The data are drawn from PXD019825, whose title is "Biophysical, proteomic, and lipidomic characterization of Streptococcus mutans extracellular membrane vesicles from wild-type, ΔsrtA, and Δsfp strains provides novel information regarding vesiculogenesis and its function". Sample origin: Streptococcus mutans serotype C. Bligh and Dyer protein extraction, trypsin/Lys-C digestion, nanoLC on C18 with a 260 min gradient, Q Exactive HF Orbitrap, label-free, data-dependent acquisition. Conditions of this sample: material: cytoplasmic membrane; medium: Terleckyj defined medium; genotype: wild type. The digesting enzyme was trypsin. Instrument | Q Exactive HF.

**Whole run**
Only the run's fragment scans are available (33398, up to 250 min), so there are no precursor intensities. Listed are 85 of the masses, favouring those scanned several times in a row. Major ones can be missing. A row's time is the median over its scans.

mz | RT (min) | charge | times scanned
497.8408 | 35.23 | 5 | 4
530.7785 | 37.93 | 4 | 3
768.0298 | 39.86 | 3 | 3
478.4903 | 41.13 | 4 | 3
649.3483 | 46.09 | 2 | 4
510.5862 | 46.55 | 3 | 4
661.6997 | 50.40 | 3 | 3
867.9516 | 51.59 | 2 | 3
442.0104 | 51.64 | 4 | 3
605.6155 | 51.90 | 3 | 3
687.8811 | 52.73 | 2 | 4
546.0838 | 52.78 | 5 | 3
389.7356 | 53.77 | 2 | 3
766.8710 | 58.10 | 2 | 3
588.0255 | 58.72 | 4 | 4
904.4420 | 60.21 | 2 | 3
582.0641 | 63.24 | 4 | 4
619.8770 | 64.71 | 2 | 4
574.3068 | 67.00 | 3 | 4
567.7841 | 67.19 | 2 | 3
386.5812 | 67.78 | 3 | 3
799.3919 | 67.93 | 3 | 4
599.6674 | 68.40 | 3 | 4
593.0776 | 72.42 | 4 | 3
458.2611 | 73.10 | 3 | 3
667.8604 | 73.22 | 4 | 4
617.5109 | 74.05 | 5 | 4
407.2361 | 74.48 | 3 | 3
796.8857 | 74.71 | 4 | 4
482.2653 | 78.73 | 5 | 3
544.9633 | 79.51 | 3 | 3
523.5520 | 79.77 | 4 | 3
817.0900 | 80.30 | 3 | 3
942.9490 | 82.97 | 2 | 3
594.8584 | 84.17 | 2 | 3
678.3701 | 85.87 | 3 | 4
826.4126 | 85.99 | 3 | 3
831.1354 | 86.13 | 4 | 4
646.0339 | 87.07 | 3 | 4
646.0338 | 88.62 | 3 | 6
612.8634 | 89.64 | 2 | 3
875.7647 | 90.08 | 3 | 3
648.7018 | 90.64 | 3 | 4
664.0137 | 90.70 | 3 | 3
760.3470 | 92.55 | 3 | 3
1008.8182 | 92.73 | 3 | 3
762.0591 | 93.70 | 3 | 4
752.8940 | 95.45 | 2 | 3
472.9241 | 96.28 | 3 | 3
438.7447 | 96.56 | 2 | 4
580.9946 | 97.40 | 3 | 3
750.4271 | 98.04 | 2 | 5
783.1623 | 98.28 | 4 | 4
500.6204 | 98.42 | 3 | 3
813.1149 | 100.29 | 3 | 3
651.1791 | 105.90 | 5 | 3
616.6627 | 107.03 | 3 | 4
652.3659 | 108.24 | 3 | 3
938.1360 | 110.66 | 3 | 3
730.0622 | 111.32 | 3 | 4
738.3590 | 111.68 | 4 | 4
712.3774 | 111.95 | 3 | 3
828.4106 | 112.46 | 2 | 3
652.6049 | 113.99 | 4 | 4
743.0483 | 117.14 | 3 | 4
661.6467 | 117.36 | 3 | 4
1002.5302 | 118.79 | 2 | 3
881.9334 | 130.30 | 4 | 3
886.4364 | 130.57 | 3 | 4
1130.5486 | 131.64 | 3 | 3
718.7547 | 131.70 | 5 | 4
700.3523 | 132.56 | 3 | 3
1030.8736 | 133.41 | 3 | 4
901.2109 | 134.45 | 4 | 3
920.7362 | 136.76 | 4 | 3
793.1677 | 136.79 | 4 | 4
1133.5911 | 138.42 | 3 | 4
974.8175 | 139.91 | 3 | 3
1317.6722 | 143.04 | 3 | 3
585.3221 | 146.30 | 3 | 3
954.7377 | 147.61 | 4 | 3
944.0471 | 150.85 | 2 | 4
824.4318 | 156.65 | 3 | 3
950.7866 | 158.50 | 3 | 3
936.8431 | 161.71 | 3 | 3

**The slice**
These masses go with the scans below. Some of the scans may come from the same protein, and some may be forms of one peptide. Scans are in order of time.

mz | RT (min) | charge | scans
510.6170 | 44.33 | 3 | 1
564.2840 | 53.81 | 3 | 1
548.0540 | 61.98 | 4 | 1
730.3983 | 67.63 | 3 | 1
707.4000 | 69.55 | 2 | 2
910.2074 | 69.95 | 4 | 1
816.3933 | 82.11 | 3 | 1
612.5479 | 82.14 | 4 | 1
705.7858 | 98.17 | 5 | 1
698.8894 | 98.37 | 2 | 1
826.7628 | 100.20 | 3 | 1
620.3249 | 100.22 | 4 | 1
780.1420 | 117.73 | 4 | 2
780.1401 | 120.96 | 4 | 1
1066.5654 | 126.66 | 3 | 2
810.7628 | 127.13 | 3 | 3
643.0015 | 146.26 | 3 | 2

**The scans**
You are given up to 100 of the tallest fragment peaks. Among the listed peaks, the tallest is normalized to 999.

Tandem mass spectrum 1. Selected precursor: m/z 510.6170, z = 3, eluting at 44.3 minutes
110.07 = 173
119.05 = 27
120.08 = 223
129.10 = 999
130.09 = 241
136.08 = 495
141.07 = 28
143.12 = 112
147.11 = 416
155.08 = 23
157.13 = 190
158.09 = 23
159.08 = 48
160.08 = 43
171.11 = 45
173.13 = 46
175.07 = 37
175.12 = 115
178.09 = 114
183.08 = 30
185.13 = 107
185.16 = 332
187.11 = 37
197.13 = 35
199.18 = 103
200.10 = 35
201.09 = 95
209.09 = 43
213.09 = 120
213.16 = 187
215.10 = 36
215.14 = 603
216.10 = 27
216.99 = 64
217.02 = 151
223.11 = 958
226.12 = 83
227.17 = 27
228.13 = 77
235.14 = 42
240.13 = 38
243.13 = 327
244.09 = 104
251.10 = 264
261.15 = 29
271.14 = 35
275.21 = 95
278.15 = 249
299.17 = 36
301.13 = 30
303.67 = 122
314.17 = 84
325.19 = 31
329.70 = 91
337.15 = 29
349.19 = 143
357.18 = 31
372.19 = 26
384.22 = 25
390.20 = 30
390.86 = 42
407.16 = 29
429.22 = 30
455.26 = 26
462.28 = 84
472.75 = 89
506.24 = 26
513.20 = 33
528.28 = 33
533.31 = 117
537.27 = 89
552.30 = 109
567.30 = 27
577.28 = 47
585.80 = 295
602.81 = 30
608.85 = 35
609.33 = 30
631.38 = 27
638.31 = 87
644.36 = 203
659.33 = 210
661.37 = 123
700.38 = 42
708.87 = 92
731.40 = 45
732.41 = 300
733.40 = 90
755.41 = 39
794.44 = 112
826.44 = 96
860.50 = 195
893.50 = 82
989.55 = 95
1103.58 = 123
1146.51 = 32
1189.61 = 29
Explained peaks: 129.10 (y1-H2O), 130.09 (y1-NH3), 147.11 (y1), 215.14 (a2), 243.13 (b2), 271.14 (int. AQA), 278.15 (y2), 299.17 (int. ALN), 314.17 (b3), 349.19 (y3), 357.18 (int. LNE), 372.19 (int. NEK), 462.28 (y4), 533.31 (y5), 552.30 (y10(2+)), 608.85 (y11(2+)), 644.36 (y12(2+)), 661.37 (y6), 708.87 (y13(2+)), 732.41 (y7), 860.50 (y8), 989.55 (y9), 1103.58 (y10)
Top hit: LEALNEKAQALAMK
Confidence: near certain
From: Chaperone protein DnaK (dnaK, O06942)

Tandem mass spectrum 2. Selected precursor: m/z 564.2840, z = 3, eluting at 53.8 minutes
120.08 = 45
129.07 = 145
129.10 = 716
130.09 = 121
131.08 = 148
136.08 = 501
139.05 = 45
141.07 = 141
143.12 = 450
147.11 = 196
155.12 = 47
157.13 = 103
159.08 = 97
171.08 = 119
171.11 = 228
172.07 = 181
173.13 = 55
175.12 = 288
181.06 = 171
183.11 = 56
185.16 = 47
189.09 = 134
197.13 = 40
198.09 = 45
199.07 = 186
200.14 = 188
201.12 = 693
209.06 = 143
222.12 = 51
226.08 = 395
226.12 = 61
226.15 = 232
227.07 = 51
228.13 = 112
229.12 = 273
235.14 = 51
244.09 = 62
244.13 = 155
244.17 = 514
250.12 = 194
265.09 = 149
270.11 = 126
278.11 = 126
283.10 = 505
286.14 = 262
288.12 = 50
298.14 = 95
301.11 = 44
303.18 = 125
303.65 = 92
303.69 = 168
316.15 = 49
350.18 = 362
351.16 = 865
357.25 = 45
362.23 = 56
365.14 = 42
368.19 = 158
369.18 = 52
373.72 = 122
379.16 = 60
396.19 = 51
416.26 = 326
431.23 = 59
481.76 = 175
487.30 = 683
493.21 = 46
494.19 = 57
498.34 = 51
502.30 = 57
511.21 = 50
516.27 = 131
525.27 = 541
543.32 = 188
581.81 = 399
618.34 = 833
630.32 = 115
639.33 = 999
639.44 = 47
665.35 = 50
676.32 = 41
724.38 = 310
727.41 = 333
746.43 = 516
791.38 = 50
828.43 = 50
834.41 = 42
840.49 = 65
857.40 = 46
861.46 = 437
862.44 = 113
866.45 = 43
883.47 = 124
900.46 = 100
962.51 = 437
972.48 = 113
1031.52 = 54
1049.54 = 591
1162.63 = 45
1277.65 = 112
Explained peaks: 143.12 (int. GI-CO), 171.08 (int. ST-H2O), 171.11 (int. GI), 172.07 (int. NG), 173.13 (int. LS-CO), 175.12 (y1), 183.11 (int. LS-H2O), 189.09 (int. ST), 201.12 (int. LS), 226.08 (b2-H2O), 227.07 (b2-NH3), 229.12 (int. ID), 244.09 (b2), 244.13 (int. DK), 283.10 (b3-H2O), 286.14 (int. GID), 298.14 (int. DLS-H2O), 301.11 (b3), 303.18 (y2), 316.15 (int. DLS), 373.72 (y6(2+)), 396.19 (b4-H2O), 416.26 (y3), 431.23 (y7(2+)), 481.76 (y8(2+)), 487.30 (y4), 511.21 (b5-H2O), 516.27 (y9-H2O(2+)), 525.27 (y9(2+)), 581.81 (y10(2+)), 618.34 (y5), 630.32 (y11-H2O(2+)), 639.33 (y11(2+)), 724.38 (y13(2+)), 746.43 (y6), 861.46 (y7), 962.51 (y8), 1031.52 (y9-H2O), 1049.54 (y9), 1162.63 (y10), 1277.65 (y11)
Top hit: ENGIDLSTDKMALQR
Confidence: near certain
From: Chaperone protein DnaK (dnaK, O06942)

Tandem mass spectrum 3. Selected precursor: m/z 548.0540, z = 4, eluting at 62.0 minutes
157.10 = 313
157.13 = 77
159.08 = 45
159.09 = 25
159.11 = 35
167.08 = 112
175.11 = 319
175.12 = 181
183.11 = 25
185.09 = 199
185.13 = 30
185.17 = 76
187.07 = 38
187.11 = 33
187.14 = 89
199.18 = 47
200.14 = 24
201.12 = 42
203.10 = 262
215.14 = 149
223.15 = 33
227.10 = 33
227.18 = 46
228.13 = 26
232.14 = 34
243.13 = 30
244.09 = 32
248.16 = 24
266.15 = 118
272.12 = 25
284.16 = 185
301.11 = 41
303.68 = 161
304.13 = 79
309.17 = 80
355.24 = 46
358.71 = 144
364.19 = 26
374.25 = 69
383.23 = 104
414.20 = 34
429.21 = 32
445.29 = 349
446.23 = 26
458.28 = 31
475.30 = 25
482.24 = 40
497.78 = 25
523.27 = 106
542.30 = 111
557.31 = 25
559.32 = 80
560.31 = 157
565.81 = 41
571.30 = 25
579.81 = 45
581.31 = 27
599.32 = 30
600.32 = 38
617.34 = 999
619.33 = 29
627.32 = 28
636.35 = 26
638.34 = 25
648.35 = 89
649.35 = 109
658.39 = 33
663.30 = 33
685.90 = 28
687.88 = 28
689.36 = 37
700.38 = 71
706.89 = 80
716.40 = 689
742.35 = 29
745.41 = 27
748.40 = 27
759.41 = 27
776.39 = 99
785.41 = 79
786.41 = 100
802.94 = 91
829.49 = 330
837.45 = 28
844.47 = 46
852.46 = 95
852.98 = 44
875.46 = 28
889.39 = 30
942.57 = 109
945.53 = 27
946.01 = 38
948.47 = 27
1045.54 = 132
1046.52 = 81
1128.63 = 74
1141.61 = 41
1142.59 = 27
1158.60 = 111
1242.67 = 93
Explained peaks: 157.10 (int. VG), 159.08 (int. GE-CO), 159.11 (int. SV-CO), 175.11 (a2), 175.12 (y1), 185.09 (b2-H2O), 187.07 (int. GE), 187.11 (int. SV), 199.18 (int. II-CO), 200.14 (int. AK), 203.10 (b2), 215.14 (int. EI-CO), 223.15 (y4(2+)), 227.18 (int. II), 243.13 (int. EI), 244.09 (int. GDA), 266.15 (int. PSV-H2O), 272.12 (int. VGD), 284.16 (int. PSV), 301.11 (int. NGE), 309.17 (y6(2+)), 358.71 (y7(2+)), 374.25 (y3), 383.23 (int. PSVV), 414.20 (int. NGEI), 429.21 (int. KNGE), 445.29 (y4), 542.30 (y5-H2O), 560.31 (y5), 599.32 (y6-H2O), 600.32 (y6-NH3), 617.34 (y6), 685.90 (y13(2+)), 716.40 (y7), 759.41 (y14(2+)), 802.94 (y15(2+)), 829.49 (y8), 852.46 (y16(2+)), 942.57 (y9), 945.53 (y18(2+)), 1128.63 (y11), 1242.67 (y12)
Top hit: TTPSVVSFKNGEIIVGDAAKR
Confidence: near certain
From: Chaperone protein DnaK (dnaK, O06942)

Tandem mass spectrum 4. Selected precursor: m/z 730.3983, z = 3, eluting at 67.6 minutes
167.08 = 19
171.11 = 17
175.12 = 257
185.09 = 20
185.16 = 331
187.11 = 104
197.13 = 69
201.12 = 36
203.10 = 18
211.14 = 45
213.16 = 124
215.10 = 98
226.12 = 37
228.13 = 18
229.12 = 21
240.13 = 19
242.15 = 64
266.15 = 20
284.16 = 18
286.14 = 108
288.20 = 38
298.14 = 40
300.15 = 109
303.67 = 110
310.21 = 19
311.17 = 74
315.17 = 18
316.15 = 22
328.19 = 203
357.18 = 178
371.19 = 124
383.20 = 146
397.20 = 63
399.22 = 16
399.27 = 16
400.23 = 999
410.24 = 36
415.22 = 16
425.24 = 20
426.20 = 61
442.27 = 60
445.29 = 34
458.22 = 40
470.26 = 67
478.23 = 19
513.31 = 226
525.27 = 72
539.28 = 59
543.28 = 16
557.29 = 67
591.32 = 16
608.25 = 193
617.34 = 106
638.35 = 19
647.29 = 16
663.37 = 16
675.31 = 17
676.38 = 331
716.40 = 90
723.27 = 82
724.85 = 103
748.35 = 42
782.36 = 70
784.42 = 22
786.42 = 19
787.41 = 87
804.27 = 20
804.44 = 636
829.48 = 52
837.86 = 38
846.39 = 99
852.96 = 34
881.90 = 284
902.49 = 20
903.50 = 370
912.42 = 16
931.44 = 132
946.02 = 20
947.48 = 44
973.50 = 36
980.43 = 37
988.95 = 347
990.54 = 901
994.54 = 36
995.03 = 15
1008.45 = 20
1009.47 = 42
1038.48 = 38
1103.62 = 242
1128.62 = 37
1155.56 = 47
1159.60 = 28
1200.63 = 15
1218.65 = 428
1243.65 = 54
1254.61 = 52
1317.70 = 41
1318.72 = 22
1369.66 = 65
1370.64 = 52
Same neutral mass as scan 3, in a different charge state, but 6 min later. Shared peaks include scan 3's b2, y1, y4, y6, y7 and y8.
Explained peaks: 175.12 (y1), 185.09 (b2-H2O), 203.10 (b2), 300.15 (b3), 445.29 (y4), 543.28 (y5-NH3), 617.34 (y6), 716.40 (y7), 829.48 (y8)
Top hit: TTPSVVSFKNGEIIVGDAAKR
Confidence: very likely
From: Chaperone protein DnaK (dnaK, O06942)

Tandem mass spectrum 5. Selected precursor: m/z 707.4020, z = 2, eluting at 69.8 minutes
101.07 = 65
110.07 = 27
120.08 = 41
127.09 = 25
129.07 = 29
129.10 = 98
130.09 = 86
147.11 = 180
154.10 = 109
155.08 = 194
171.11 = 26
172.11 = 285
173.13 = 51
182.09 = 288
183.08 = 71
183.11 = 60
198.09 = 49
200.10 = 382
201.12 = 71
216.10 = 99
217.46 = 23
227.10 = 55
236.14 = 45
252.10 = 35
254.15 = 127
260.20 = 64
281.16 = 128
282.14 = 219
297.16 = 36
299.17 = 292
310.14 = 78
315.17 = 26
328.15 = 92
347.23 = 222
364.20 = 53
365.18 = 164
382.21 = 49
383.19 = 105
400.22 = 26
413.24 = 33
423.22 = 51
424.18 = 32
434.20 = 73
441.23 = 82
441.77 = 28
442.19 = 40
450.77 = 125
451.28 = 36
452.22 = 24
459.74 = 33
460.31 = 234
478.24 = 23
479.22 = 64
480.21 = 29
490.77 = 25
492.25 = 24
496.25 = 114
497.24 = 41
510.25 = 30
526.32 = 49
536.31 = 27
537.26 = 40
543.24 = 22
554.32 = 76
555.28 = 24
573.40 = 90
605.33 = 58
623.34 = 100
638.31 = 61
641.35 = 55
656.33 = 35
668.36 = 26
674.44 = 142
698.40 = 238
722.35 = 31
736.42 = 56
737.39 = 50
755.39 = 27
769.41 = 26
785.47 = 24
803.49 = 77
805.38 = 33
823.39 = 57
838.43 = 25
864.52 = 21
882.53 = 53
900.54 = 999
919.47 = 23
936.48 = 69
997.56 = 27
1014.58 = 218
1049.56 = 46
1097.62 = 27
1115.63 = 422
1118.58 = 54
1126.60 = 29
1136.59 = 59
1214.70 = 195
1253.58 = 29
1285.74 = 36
Explained peaks: 101.07 (a1), 129.10 (y1-H2O), 130.09 (y1-NH3), 147.11 (y1), 171.11 (int. AV), 172.11 (a2), 173.13 (int. VT-CO), 182.09 (b2-H2O), 183.08 (b2-NH3), 183.11 (int. VT-H2O), 198.09 (int. TN-H2O), 200.10 (b2), 201.12 (int. VT), 216.10 (int. TN), 227.10 (int. PE), 260.20 (y2), 281.16 (b3-H2O), 282.14 (b3-NH3), 297.16 (int. VTN-H2O), 299.17 (b3), 310.14 (int. PET-H2O), 315.17 (int. VTN), 328.15 (int. PET), 347.23 (y3), 382.21 (b4-H2O), 383.19 (b4-NH3), 400.22 (b4), 441.23 (int. PETI), 441.77 (y8-H2O(2+)), 442.19 (int. TNPE), 450.77 (y8(2+)), 460.31 (y4), 496.25 (b5-H2O), 497.24 (b5-NH3), 554.32 (int. PETIL), 573.40 (y5), 641.35 (int. PETILS), 674.44 (y6), 698.40 (p-H2O(2+)), 722.35 (b7-H2O), 785.47 (y7-H2O), 803.49 (y7), 823.39 (b8-H2O), 882.53 (y8-H2O), 900.54 (y8), 936.48 (b9-H2O), 997.56 (y9-NH3), 1014.58 (y9), 1049.56 (b10-H2O), 1097.62 (y10-H2O), 1115.63 (y10), 1136.59 (b11-H2O), 1214.70 (y11), 1285.74 (y12)
Top hit: QAVTNPETILSIK
Confidence: near certain
From: Chaperone protein DnaK (dnaK, O06942)

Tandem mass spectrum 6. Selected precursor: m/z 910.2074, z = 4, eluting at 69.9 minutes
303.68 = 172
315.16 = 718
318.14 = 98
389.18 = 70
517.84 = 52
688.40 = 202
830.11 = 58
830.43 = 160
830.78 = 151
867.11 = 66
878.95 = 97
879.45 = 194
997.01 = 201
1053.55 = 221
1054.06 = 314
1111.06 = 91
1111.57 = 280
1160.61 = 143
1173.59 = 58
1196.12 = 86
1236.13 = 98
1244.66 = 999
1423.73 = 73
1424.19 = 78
Explained peaks: 315.16 (b3), 688.40 (y6), 830.11 (y23(3+)), 878.95 (y16(2+)), 879.45 (y16(2+) isotope), 997.01 (y18(2+)), 1053.55 (y19(2+)), 1054.06 (y19(2+) isotope), 1111.06 (y20(2+)), 1111.57 (y20(2+) isotope), 1160.61 (y21(2+)), 1173.59 (y11), 1196.12 (y22(2+)), 1236.13 (y23-NH3(2+)), 1244.66 (y23(2+))
Top hit: SQVFSTAADNQPAVDIHVLQGERPMAADNKTLGR via the M+1 peak
Confidence: toss-up
Competing matches: SQVFSTAADN(deam)QPAVDIHVLQGERPMAADNKTLGR (long shot); SQVFSTAADNQ(deam)PAVDIHVLQGERPMAADNKTLGR (long shot)
A deamidated peptide is hard to tell from a heavier isotope of the unmodified one.
From: Chaperone protein DnaK (dnaK, O06942)

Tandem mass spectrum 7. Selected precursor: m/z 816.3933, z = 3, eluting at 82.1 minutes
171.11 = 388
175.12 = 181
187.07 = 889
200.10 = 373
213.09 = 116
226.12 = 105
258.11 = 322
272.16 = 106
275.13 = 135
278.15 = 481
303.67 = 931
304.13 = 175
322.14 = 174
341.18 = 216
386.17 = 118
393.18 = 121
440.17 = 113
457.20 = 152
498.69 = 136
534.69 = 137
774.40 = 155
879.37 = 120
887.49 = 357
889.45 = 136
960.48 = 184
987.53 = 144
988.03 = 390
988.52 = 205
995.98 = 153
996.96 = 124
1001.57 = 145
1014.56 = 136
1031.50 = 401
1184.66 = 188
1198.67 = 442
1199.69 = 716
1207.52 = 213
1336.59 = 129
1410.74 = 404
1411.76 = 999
Explained peaks: 187.07 (b2), 258.11 (b3), 278.15 (y2), 386.17 (b4), 393.18 (y3), 440.17 (b5-NH3), 457.20 (b5), 879.37 (y8), 960.48 (y17(2+)), 995.98 (y18(2+)), 1031.50 (y19(2+)), 1207.52 (y11)
Top hit: DAAQAALDDLKKAQESGNLDDMK
Confidence: very likely
From: Chaperone protein DnaK (dnaK, O06942)

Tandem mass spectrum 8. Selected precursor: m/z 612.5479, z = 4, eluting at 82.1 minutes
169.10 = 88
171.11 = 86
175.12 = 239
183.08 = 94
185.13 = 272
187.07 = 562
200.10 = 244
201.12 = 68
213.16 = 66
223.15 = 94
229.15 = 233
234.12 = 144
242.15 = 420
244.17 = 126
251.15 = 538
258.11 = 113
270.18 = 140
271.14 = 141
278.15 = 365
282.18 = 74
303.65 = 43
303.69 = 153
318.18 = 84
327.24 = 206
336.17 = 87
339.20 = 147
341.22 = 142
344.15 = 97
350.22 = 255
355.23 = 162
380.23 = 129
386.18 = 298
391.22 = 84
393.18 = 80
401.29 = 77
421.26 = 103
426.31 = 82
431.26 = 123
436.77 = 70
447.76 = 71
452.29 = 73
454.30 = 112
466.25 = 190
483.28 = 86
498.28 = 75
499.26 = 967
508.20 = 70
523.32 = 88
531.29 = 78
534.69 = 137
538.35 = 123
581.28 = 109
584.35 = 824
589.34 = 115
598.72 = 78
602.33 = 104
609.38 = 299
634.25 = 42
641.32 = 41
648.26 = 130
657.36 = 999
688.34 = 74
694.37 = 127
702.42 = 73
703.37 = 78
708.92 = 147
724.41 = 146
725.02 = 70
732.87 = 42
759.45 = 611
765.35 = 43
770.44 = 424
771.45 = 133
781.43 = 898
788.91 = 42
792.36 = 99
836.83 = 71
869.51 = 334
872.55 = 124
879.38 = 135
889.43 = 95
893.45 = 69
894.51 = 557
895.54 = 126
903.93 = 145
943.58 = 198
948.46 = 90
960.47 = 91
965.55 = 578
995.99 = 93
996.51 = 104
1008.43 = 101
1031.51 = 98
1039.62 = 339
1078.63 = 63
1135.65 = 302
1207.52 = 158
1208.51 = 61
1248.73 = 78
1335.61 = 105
The same neutral mass as scan 7, in a different charge state and at about the same time. Recurring here: scan 7's b3, y2, y3, y8, y11, y17(2+), y18(2+) and y19(2+).
Explained peaks: 187.07 (b2), 258.11 (b3), 278.15 (y2), 393.18 (y3), 508.20 (y4), 641.32 (b7), 788.91 (y14(2+)), 792.36 (y7), 879.38 (y8), 903.93 (y16(2+)), 960.47 (y17(2+)), 995.99 (y18(2+)), 1008.43 (y9), 1031.51 (y19(2+)), 1207.52 (y11), 1335.61 (y12)
Top hit: DAAQAALDDLKKAQESGNLDDMK
Confidence: very likely
From: Chaperone protein DnaK (dnaK, O06942)
Probably co-isolated: LHVAPALGLALGDAHILR [z=3] - 175.12 (y1), 251.15 (b2), 350.22 (b3), 401.29 (y3), 421.26 (b4), 538.35 (y4), 589.34 (b6), 609.38 (y5), 724.41 (y6), 759.45 (b8), 781.43 (y7), 894.51 (y8), 965.55 (y9), 1078.63 (y10), 1135.65 (y11), 1248.73 (y12)

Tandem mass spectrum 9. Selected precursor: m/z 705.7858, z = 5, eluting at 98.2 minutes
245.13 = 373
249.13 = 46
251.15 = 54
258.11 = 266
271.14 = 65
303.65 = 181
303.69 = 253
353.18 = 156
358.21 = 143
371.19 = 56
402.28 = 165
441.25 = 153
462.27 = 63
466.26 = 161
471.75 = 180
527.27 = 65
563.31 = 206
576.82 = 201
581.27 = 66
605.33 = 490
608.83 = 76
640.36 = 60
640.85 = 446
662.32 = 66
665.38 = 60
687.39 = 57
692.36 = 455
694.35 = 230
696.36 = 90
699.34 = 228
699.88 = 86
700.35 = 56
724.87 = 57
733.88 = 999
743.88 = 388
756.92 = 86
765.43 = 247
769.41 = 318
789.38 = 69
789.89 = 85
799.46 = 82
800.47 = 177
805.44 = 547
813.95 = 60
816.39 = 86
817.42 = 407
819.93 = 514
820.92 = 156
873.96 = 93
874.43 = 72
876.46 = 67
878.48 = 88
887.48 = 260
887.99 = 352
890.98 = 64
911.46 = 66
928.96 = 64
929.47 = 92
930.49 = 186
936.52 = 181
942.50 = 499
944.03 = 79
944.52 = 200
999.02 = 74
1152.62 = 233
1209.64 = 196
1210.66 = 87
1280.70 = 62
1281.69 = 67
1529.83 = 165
Explained peaks: 245.13 (y2-NH3), 251.15 (int. LH), 258.11 (int. AGE), 358.21 (y3-NH3), 462.27 (y4), 471.75 (y8(2+)), 563.31 (y5), 576.82 (y10(2+)), 605.33 (y11(2+)), 608.83 (b12(2+)), 640.85 (y12(2+)), 665.38 (b13(2+)), 692.36 (y6), 696.36 (y13-H2O(2+)), 699.88 (b14-H2O(2+)), 724.87 (y14-H2O(2+)), 733.88 (y14(2+)), 756.92 (b15-NH3(2+)), 765.43 (b15(2+)), 769.41 (y15(2+)), 799.46 (b8), 805.44 (y7), 813.95 (b16(2+)), 819.93 (y16(2+)), 876.46 (y17(2+)), 878.48 (b17-H2O(2+)), 887.48 (b17(2+)), 942.50 (y8), 944.03 (b18(2+)), 1152.62 (y10), 1209.64 (y11), 1210.66 (y23-NH3(2+)), 1280.70 (y12), 1529.83 (b15)
Top hit: AKKDLSGVTSTQISLPFITAGEAGPLHLETSLSR
Confidence: near certain
From: Chaperone protein DnaK (dnaK, O06942)

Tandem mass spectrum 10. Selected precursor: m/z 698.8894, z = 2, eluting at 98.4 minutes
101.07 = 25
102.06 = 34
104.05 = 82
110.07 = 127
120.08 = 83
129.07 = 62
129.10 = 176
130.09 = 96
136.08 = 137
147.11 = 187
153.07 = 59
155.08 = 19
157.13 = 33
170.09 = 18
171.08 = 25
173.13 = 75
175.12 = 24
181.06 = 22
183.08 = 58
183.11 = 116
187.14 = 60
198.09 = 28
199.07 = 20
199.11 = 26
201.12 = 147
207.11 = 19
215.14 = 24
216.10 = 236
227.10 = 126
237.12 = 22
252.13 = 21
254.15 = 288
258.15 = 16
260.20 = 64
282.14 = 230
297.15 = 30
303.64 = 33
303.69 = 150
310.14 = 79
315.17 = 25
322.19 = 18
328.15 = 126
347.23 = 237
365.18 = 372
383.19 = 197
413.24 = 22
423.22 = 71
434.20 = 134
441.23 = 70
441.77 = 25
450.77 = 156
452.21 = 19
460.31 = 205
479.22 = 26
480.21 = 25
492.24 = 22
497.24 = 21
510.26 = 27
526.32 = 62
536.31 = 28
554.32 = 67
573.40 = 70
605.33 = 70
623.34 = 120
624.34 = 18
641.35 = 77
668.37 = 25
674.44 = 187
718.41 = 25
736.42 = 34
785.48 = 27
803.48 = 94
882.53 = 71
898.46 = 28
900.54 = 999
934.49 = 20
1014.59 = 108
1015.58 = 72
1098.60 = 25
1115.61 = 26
Against scan 5, this peptide measures about 17.03 Da lighter. The peaks in common include that scan's y2, y3, y4, y5, y6, y7, y8 and y8(2+). Shifted by that mass: that scan's b2 to 183.08, b3 to 282.14, b4 to 383.19.
Explained peaks: 101.07 (Q immonium), 102.06 (E immonium), 129.10 (y1-H2O), 130.09 (y1-NH3), 147.11 (y1), 155.08 (a2), 173.13 (int. VT-CO), 183.08 (b2), 183.11 (int. VT-H2O), 187.14 (int. TI-CO), 198.09 (int. TN-H2O), 199.11 (int. PE-CO), 201.12 (int. VT), 215.14 (int. TI), 216.10 (int. TN), 227.10 (int. PE), 254.15 (a3), 260.20 (y2), 282.14 (b3), 297.15 (int. VTN-H2O), 310.14 (int. PET-H2O), 315.17 (int. VTN), 328.15 (int. PET), 347.23 (y3), 365.18 (b4-H2O), 383.19 (b4), 441.23 (int. PETI), 441.77 (y8-H2O(2+)), 450.77 (y8(2+)), 460.31 (y4), 479.22 (b5-H2O), 480.21 (b5-NH3), 497.24 (b5), 554.32 (int. PETIL), 573.40 (y5), 641.35 (int. PETILS), 674.44 (y6), 785.48 (y7-H2O), 803.48 (y7), 882.53 (y8-H2O), 900.54 (y8), 1098.60 (y10-NH3)
Top hit: (pyro)-QAVTNPETILSIK
Confidence: near certain
From: Chaperone protein DnaK (dnaK, O06942)

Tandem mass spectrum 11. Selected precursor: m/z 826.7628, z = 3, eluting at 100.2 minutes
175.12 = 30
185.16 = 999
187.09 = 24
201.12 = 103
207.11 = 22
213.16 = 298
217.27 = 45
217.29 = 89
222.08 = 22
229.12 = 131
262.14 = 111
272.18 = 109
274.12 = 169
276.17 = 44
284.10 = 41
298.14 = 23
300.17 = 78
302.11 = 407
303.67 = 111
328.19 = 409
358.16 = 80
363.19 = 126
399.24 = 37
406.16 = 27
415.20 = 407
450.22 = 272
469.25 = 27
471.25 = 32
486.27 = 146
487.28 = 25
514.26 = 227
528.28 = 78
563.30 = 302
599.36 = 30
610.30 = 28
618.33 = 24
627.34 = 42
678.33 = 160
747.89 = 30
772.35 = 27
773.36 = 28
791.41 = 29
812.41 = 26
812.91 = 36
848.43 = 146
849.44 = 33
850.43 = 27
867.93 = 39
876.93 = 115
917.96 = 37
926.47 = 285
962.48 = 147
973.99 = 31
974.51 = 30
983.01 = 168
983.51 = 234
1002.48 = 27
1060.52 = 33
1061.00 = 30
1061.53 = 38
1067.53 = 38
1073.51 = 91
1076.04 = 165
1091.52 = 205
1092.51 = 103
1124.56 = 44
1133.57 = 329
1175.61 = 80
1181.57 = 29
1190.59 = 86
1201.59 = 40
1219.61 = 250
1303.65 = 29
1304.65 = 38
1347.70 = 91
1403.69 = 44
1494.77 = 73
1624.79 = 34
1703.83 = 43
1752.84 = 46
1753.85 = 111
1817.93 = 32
Explained peaks: 185.16 (a2), 201.12 (int. LS), 213.16 (b2), 229.12 (int. ID), 262.14 (y2), 272.18 (int. WL-CO), 274.12 (int. DW-CO), 276.17 (int. FK), 300.17 (int. WL), 302.11 (int. DW), 328.19 (b3), 358.16 (int. VEE), 363.19 (y3), 399.24 (int. WLV), 406.16 (int. EEF), 415.20 (int. IDW), 450.22 (y4), 471.25 (int. LVEE), 486.27 (a4), 514.26 (b4), 528.28 (int. IDWL), 563.30 (y5), 599.36 (a5), 610.30 (y11(2+)), 627.34 (b5), 678.33 (y6), 747.89 (y13(2+)), 791.41 (y7), 812.41 (y14(2+)), 812.91 (y14(2+) isotope), 848.43 (y8), 867.93 (y15-H2O(2+)), 876.93 (y15(2+)), 917.96 (y16-NH3(2+)), 926.47 (y16(2+)), 962.48 (y9), 973.99 (y17-H2O(2+)), 974.51 (y17-NH3(2+)), 983.01 (y17(2+)), 983.51 (y17(2+) isotope), 1067.53 (y18-NH3(2+)), 1073.51 (y10-H2O), 1076.04 (y18(2+)), 1091.52 (y10), 1124.56 (y19-H2O(2+)), 1133.57 (y19(2+)), 1201.59 (y11-H2O), 1219.61 (y11), 1347.70 (y12), 1494.77 (y13), 1752.84 (y15)
Top hit: VIDWLVEEFKKENGIDLSTDK
Confidence: near certain
From: Chaperone protein DnaK (dnaK, O06942)

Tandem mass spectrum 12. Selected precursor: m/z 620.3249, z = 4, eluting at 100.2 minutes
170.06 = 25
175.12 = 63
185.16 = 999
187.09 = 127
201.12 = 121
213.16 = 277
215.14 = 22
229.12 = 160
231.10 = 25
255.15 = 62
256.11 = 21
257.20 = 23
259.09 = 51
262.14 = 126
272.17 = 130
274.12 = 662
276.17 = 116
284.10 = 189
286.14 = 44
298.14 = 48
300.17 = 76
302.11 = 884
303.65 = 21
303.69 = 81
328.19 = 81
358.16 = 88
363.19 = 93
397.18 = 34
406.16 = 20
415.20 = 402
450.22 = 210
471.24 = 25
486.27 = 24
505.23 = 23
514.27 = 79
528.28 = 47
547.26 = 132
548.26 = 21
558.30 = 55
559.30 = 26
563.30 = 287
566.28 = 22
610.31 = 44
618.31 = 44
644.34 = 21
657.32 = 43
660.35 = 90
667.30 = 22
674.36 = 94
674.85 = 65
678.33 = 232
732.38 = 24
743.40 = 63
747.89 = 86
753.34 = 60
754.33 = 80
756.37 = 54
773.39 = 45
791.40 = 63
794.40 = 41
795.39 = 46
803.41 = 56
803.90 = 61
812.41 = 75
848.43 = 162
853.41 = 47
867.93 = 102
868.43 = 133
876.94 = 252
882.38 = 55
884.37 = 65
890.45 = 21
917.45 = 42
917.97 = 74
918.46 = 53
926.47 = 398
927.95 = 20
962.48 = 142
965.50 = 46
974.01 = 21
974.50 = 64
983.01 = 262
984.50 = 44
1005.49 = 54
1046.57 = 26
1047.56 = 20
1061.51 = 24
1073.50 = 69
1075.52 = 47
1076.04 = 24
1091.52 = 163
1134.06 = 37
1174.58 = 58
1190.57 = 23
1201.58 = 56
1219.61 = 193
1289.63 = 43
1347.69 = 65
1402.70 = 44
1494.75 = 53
Same neutral mass as scan 11, in a different charge state and at about the same time. Recurring here: scan 11's y11(2+), y12, y13(2+), y14(2+), y15(2+), y16(2+), y17(2+) and y18(2+).
Explained peaks: 185.16 (a2), 201.12 (int. LS), 213.16 (b2), 229.12 (int. ID), 231.10 (int. EE-CO), 257.20 (int. KK), 259.09 (int. EE), 262.14 (y2), 272.17 (int. WL-CO), 274.12 (int. DW-CO), 276.17 (int. FK), 286.14 (int. GID), 300.17 (int. WL), 302.11 (int. DW), 328.19 (b3), 358.16 (int. VEE), 363.19 (y3), 406.16 (int. EEF), 415.20 (int. IDW), 450.22 (y4), 471.24 (int. LVEE), 486.27 (a4), 505.23 (int. VEEF), 514.27 (b4), 528.28 (int. IDWL), 563.30 (y5), 610.31 (y11(2+)), 674.36 (y12(2+)), 678.33 (y6), 747.89 (y13(2+)), 791.40 (y7), 803.41 (y14-H2O(2+)), 803.90 (y14-NH3(2+)), 812.41 (y14(2+)), 848.43 (y8), 867.93 (y15-H2O(2+)), 868.43 (y15-NH3(2+)), 876.94 (y15(2+)), 917.45 (y16-H2O(2+)), 926.47 (y16(2+)), 962.48 (y9), 974.01 (y17-H2O(2+)), 974.50 (y17-NH3(2+)), 983.01 (y17(2+)), 984.50 (b8), 1073.50 (y10-H2O), 1076.04 (y18(2+)), 1091.52 (y10), 1219.61 (y11), 1347.69 (y12)
Top hit: VIDWLVEEFKKENGIDLSTDK
Confidence: near certain
From: Chaperone protein DnaK (dnaK, O06942)

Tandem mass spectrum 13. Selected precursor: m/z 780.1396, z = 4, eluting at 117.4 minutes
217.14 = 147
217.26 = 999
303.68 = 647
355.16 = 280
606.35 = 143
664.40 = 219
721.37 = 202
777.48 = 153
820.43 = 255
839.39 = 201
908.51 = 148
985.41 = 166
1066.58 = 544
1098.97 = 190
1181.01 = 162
Explained peaks: 355.16 (int. PQE), 664.40 (y5), 777.48 (y6), 908.51 (y7), 1066.58 (y9)
Top hit: MGTSEKVSAN(deam)GKEYTPQEISAMILQYLK
Confidence: toss-up
From: Chaperone protein DnaK (dnaK, O06942), if the peptide is right

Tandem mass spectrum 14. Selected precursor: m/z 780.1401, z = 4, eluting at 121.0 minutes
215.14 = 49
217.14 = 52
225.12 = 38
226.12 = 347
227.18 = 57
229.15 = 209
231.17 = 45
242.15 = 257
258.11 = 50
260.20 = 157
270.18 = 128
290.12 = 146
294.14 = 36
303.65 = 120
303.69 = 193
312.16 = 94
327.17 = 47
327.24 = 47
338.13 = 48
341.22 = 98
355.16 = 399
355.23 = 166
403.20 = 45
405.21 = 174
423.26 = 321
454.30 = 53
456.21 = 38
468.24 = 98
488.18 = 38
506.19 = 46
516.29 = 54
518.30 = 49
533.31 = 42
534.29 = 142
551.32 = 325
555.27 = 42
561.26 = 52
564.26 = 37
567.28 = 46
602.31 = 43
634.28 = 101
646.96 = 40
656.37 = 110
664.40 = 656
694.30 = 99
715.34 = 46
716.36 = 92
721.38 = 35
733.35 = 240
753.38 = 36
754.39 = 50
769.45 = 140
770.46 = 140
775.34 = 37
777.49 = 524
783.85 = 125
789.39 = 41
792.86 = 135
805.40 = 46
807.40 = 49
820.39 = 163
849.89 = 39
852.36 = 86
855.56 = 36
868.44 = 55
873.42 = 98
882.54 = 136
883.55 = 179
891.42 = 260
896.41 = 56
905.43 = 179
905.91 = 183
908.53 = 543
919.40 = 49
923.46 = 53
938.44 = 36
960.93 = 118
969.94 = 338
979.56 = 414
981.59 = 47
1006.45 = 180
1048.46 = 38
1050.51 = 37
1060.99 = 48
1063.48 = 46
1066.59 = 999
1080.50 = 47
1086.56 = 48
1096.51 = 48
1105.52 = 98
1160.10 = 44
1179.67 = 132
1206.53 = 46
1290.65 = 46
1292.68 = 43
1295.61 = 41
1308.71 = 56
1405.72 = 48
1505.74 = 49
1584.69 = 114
Explained peaks: 226.12 (int. PQ), 227.18 (int. IL), 242.15 (int. LQ), 258.11 (int. QE), 260.20 (y2), 290.12 (b3), 327.17 (int. TPQ), 355.16 (int. PQE), 355.23 (int. ILQ), 403.20 (int. ISAM), 405.21 (int. LQY), 423.26 (y3), 456.21 (int. TPQE), 468.24 (int. PQEI), 488.18 (b5-H2O), 506.19 (b5), 518.30 (int. ILQY), 534.29 (y4-NH3), 551.32 (y4), 561.26 (b16(3+)), 634.28 (b6), 646.96 (b18(3+)), 664.40 (y5), 715.34 (b7-H2O), 733.35 (b7), 777.49 (y6), 783.85 (b15-H2O(2+)), 792.86 (b15(2+)), 820.39 (b8), 873.42 (b9-H2O), 891.42 (b9), 896.41 (b17-H2O(2+)), 905.43 (b17(2+)), 908.53 (y7), 960.93 (b18-H2O(2+)), 969.94 (b18(2+)), 979.56 (y8), 1006.45 (b10), 1060.99 (b20-H2O(2+)), 1066.59 (y9), 1096.51 (b21-H2O(2+)), 1105.52 (b21(2+)), 1179.67 (y10), 1308.71 (y11), 1405.72 (y25-H2O(2+))
Top hit: MGTSEKVSAN(deam)GKEYTPQEISAMILQYLK
Confidence: near certain
From: Chaperone protein DnaK (dnaK, O06942)

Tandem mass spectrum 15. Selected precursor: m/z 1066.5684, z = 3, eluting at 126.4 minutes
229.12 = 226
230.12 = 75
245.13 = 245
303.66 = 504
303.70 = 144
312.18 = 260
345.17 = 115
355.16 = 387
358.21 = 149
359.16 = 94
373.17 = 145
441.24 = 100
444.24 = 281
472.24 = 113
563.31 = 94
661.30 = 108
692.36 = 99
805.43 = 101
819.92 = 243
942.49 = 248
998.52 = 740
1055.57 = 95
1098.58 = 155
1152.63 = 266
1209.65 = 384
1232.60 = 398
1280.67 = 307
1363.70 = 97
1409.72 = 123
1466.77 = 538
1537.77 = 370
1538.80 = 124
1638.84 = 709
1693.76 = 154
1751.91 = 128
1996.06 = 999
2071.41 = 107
Relative to scan 9, the neutral mass is about 327.21 Da lighter. The peaks in common include scan 9's y5, y6, y7, y8, y10, y11, y12 and y16(2+). Moved by the same mass: that scan's b8 to 472.24 (b5 here).
Explained peaks: 229.12 (b2), 245.13 (y2-NH3), 345.17 (a4), 355.16 (b4-H2O), 358.21 (y3-NH3), 373.17 (b4), 444.24 (a5), 472.24 (b5), 563.31 (y5), 692.36 (y6), 805.43 (y7), 819.92 (y16(2+)), 942.49 (y8), 998.52 (y19(2+)), 1055.57 (y9), 1098.58 (y21(2+)), 1152.63 (y10), 1209.65 (y11), 1280.67 (y12), 1363.70 (y26(2+)), 1409.72 (y13), 1466.77 (y14), 1537.77 (y15), 1638.84 (y16), 1751.91 (y17), 1996.06 (y19)
Top hit: DLSGVTSTQISLPFITAGEAGPLHLETSLSR
Confidence: very likely
From: Chaperone protein DnaK (dnaK, O06942)

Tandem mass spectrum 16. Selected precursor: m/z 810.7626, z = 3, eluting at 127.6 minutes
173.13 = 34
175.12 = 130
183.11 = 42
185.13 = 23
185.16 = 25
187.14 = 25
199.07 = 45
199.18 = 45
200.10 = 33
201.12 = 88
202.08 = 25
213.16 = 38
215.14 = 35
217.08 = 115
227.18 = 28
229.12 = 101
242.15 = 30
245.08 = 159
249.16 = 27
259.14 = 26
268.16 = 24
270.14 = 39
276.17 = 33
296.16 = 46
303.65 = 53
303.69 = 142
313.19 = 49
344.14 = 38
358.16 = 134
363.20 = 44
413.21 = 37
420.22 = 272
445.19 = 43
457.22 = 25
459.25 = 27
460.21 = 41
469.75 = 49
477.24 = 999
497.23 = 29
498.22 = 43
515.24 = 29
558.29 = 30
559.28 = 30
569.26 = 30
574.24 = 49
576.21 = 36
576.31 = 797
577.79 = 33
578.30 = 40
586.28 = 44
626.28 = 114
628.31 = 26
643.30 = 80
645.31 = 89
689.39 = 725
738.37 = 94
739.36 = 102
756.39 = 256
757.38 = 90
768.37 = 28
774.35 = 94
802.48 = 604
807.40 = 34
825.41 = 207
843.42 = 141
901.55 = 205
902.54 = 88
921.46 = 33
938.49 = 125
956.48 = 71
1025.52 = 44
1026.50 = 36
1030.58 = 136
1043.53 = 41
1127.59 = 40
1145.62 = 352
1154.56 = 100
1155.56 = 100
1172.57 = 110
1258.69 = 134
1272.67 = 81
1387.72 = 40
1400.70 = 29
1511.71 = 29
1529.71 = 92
Explained peaks: 173.13 (int. LS-CO), 175.12 (y1), 183.11 (int. LS-H2O), 185.13 (int. AL), 185.16 (int. VI-CO), 199.07 (int. SE-H2O), 199.18 (int. IL-CO), 200.10 (b2), 201.12 (int. LS), 202.08 (int. GGS), 213.16 (int. VI), 217.08 (int. SE), 227.18 (int. IL), 229.12 (int. ID), 242.15 (int. AGL), 245.08 (int. DE), 259.14 (y2-NH3), 276.17 (y2), 296.16 (b3-NH3), 313.19 (b3), 344.14 (int. DEV), 358.16 (int. EID), 363.20 (y3), 420.22 (y4), 445.19 (int. SEID), 457.22 (int. IDEV), 460.21 (y5-NH3), 477.24 (y5), 497.23 (b5-H2O), 498.22 (b5-NH3), 515.24 (b5), 558.29 (y6-H2O), 559.28 (y6-NH3), 569.26 (b6-NH3), 576.31 (y6), 586.28 (b6), 626.28 (b7-NH3), 643.30 (b7), 689.39 (y7), 738.37 (b8-H2O), 739.36 (b8-NH3), 756.39 (b8), 802.48 (y8), 825.41 (b9-H2O), 843.42 (b9), 901.55 (y9), 938.49 (b10-H2O), 1025.52 (b11-H2O), 1026.50 (b11-NH3), 1030.58 (y10), 1043.53 (b11), 1127.59 (y11-H2O), 1145.62 (y11), 1154.56 (b12-H2O), 1155.56 (b12-NH3), 1172.57 (b12), 1258.69 (y12), 1387.72 (y13), 1400.70 (b14), 1511.71 (b15-H2O), 1529.71 (b15)
Top hit: QALSDAGLSLSEIDEVILVGGSTR
Confidence: near certain
From: Chaperone protein DnaK (dnaK, O06942)

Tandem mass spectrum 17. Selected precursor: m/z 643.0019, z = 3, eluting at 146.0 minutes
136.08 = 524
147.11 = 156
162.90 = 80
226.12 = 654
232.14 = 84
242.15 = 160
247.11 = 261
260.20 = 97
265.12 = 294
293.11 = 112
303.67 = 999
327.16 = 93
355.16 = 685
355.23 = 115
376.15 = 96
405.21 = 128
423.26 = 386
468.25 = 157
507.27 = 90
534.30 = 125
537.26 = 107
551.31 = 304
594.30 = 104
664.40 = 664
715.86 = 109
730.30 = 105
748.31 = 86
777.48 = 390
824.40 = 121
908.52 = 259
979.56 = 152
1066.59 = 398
Against scan 14, the neutral mass is about 1190.55 Da lighter. Recurring here: that scan's y2, y3, y4, y5, y6, y7, y8 and y9.
Explained peaks: 136.08 (Y immonium), 147.11 (y1), 226.12 (int. PQ), 242.15 (int. LQ), 260.20 (y2), 265.12 (a2), 293.11 (b2), 327.16 (int. TPQ), 355.16 (int. PQE), 355.23 (int. ILQ), 376.15 (b3-H2O), 405.21 (int. LQY), 423.26 (y3), 468.25 (int. PQEI), 534.30 (y4-NH3), 551.31 (y4), 664.40 (y5), 730.30 (b6-H2O), 748.31 (b6), 777.48 (y6), 908.52 (y7), 979.56 (y8), 1066.59 (y9)
Top hit: EYTPQEISAMILQYLK
Confidence: near certain
From: Chaperone protein DnaK (dnaK, O06942)

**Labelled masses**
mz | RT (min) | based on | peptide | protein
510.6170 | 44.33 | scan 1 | LEALNEKAQALAMK | dnaK
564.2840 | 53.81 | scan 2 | ENGIDLSTDKMALQR | dnaK
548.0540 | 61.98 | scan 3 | TTPSVVSFKNGEIIVGDAAKR | dnaK
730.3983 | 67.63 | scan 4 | TTPSVVSFKNGEIIVGDAAKR | dnaK
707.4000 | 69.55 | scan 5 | QAVTNPETILSIK | dnaK
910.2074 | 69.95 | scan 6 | SQVFSTAADNQPAVDIHVLQGERPMAADNKTLGR via the M+1 peak (uncertain) | dnaK
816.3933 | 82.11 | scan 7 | DAAQAALDDLKKAQESGNLDDMK | dnaK
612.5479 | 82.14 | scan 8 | DAAQAALDDLKKAQESGNLDDMK | dnaK
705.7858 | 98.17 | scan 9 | AKKDLSGVTSTQISLPFITAGEAGPLHLETSLSR | dnaK
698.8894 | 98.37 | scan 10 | (pyro)-QAVTNPETILSIK | dnaK
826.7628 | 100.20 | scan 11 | VIDWLVEEFKKENGIDLSTDK | dnaK
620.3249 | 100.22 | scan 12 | VIDWLVEEFKKENGIDLSTDK | dnaK
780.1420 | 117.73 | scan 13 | MGTSEKVSAN(deam)GKEYTPQEISAMILQYLK (uncertain) | dnaK, if the peptide is right
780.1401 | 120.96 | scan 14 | MGTSEKVSAN(deam)GKEYTPQEISAMILQYLK | dnaK
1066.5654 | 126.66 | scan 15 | DLSGVTSTQISLPFITAGEAGPLHLETSLSR | dnaK
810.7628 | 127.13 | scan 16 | QALSDAGLSLSEIDEVILVGGSTR | dnaK
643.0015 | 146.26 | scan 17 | EYTPQEISAMILQYLK | dnaK

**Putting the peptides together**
- Scans 1, 2, 3, 4, 5, 6, 7, 8, 9, 10, 11, 12, 14, 15, 16 and 17: 12 peptides of Chaperone protein DnaK (dnaK, O06942). These scans cover residues 35-68, 71-98, 206-231, 239-272, 292-315, 393-426, 533-555 and 558-571 of its 612 residues. Scan 13 may belong here too.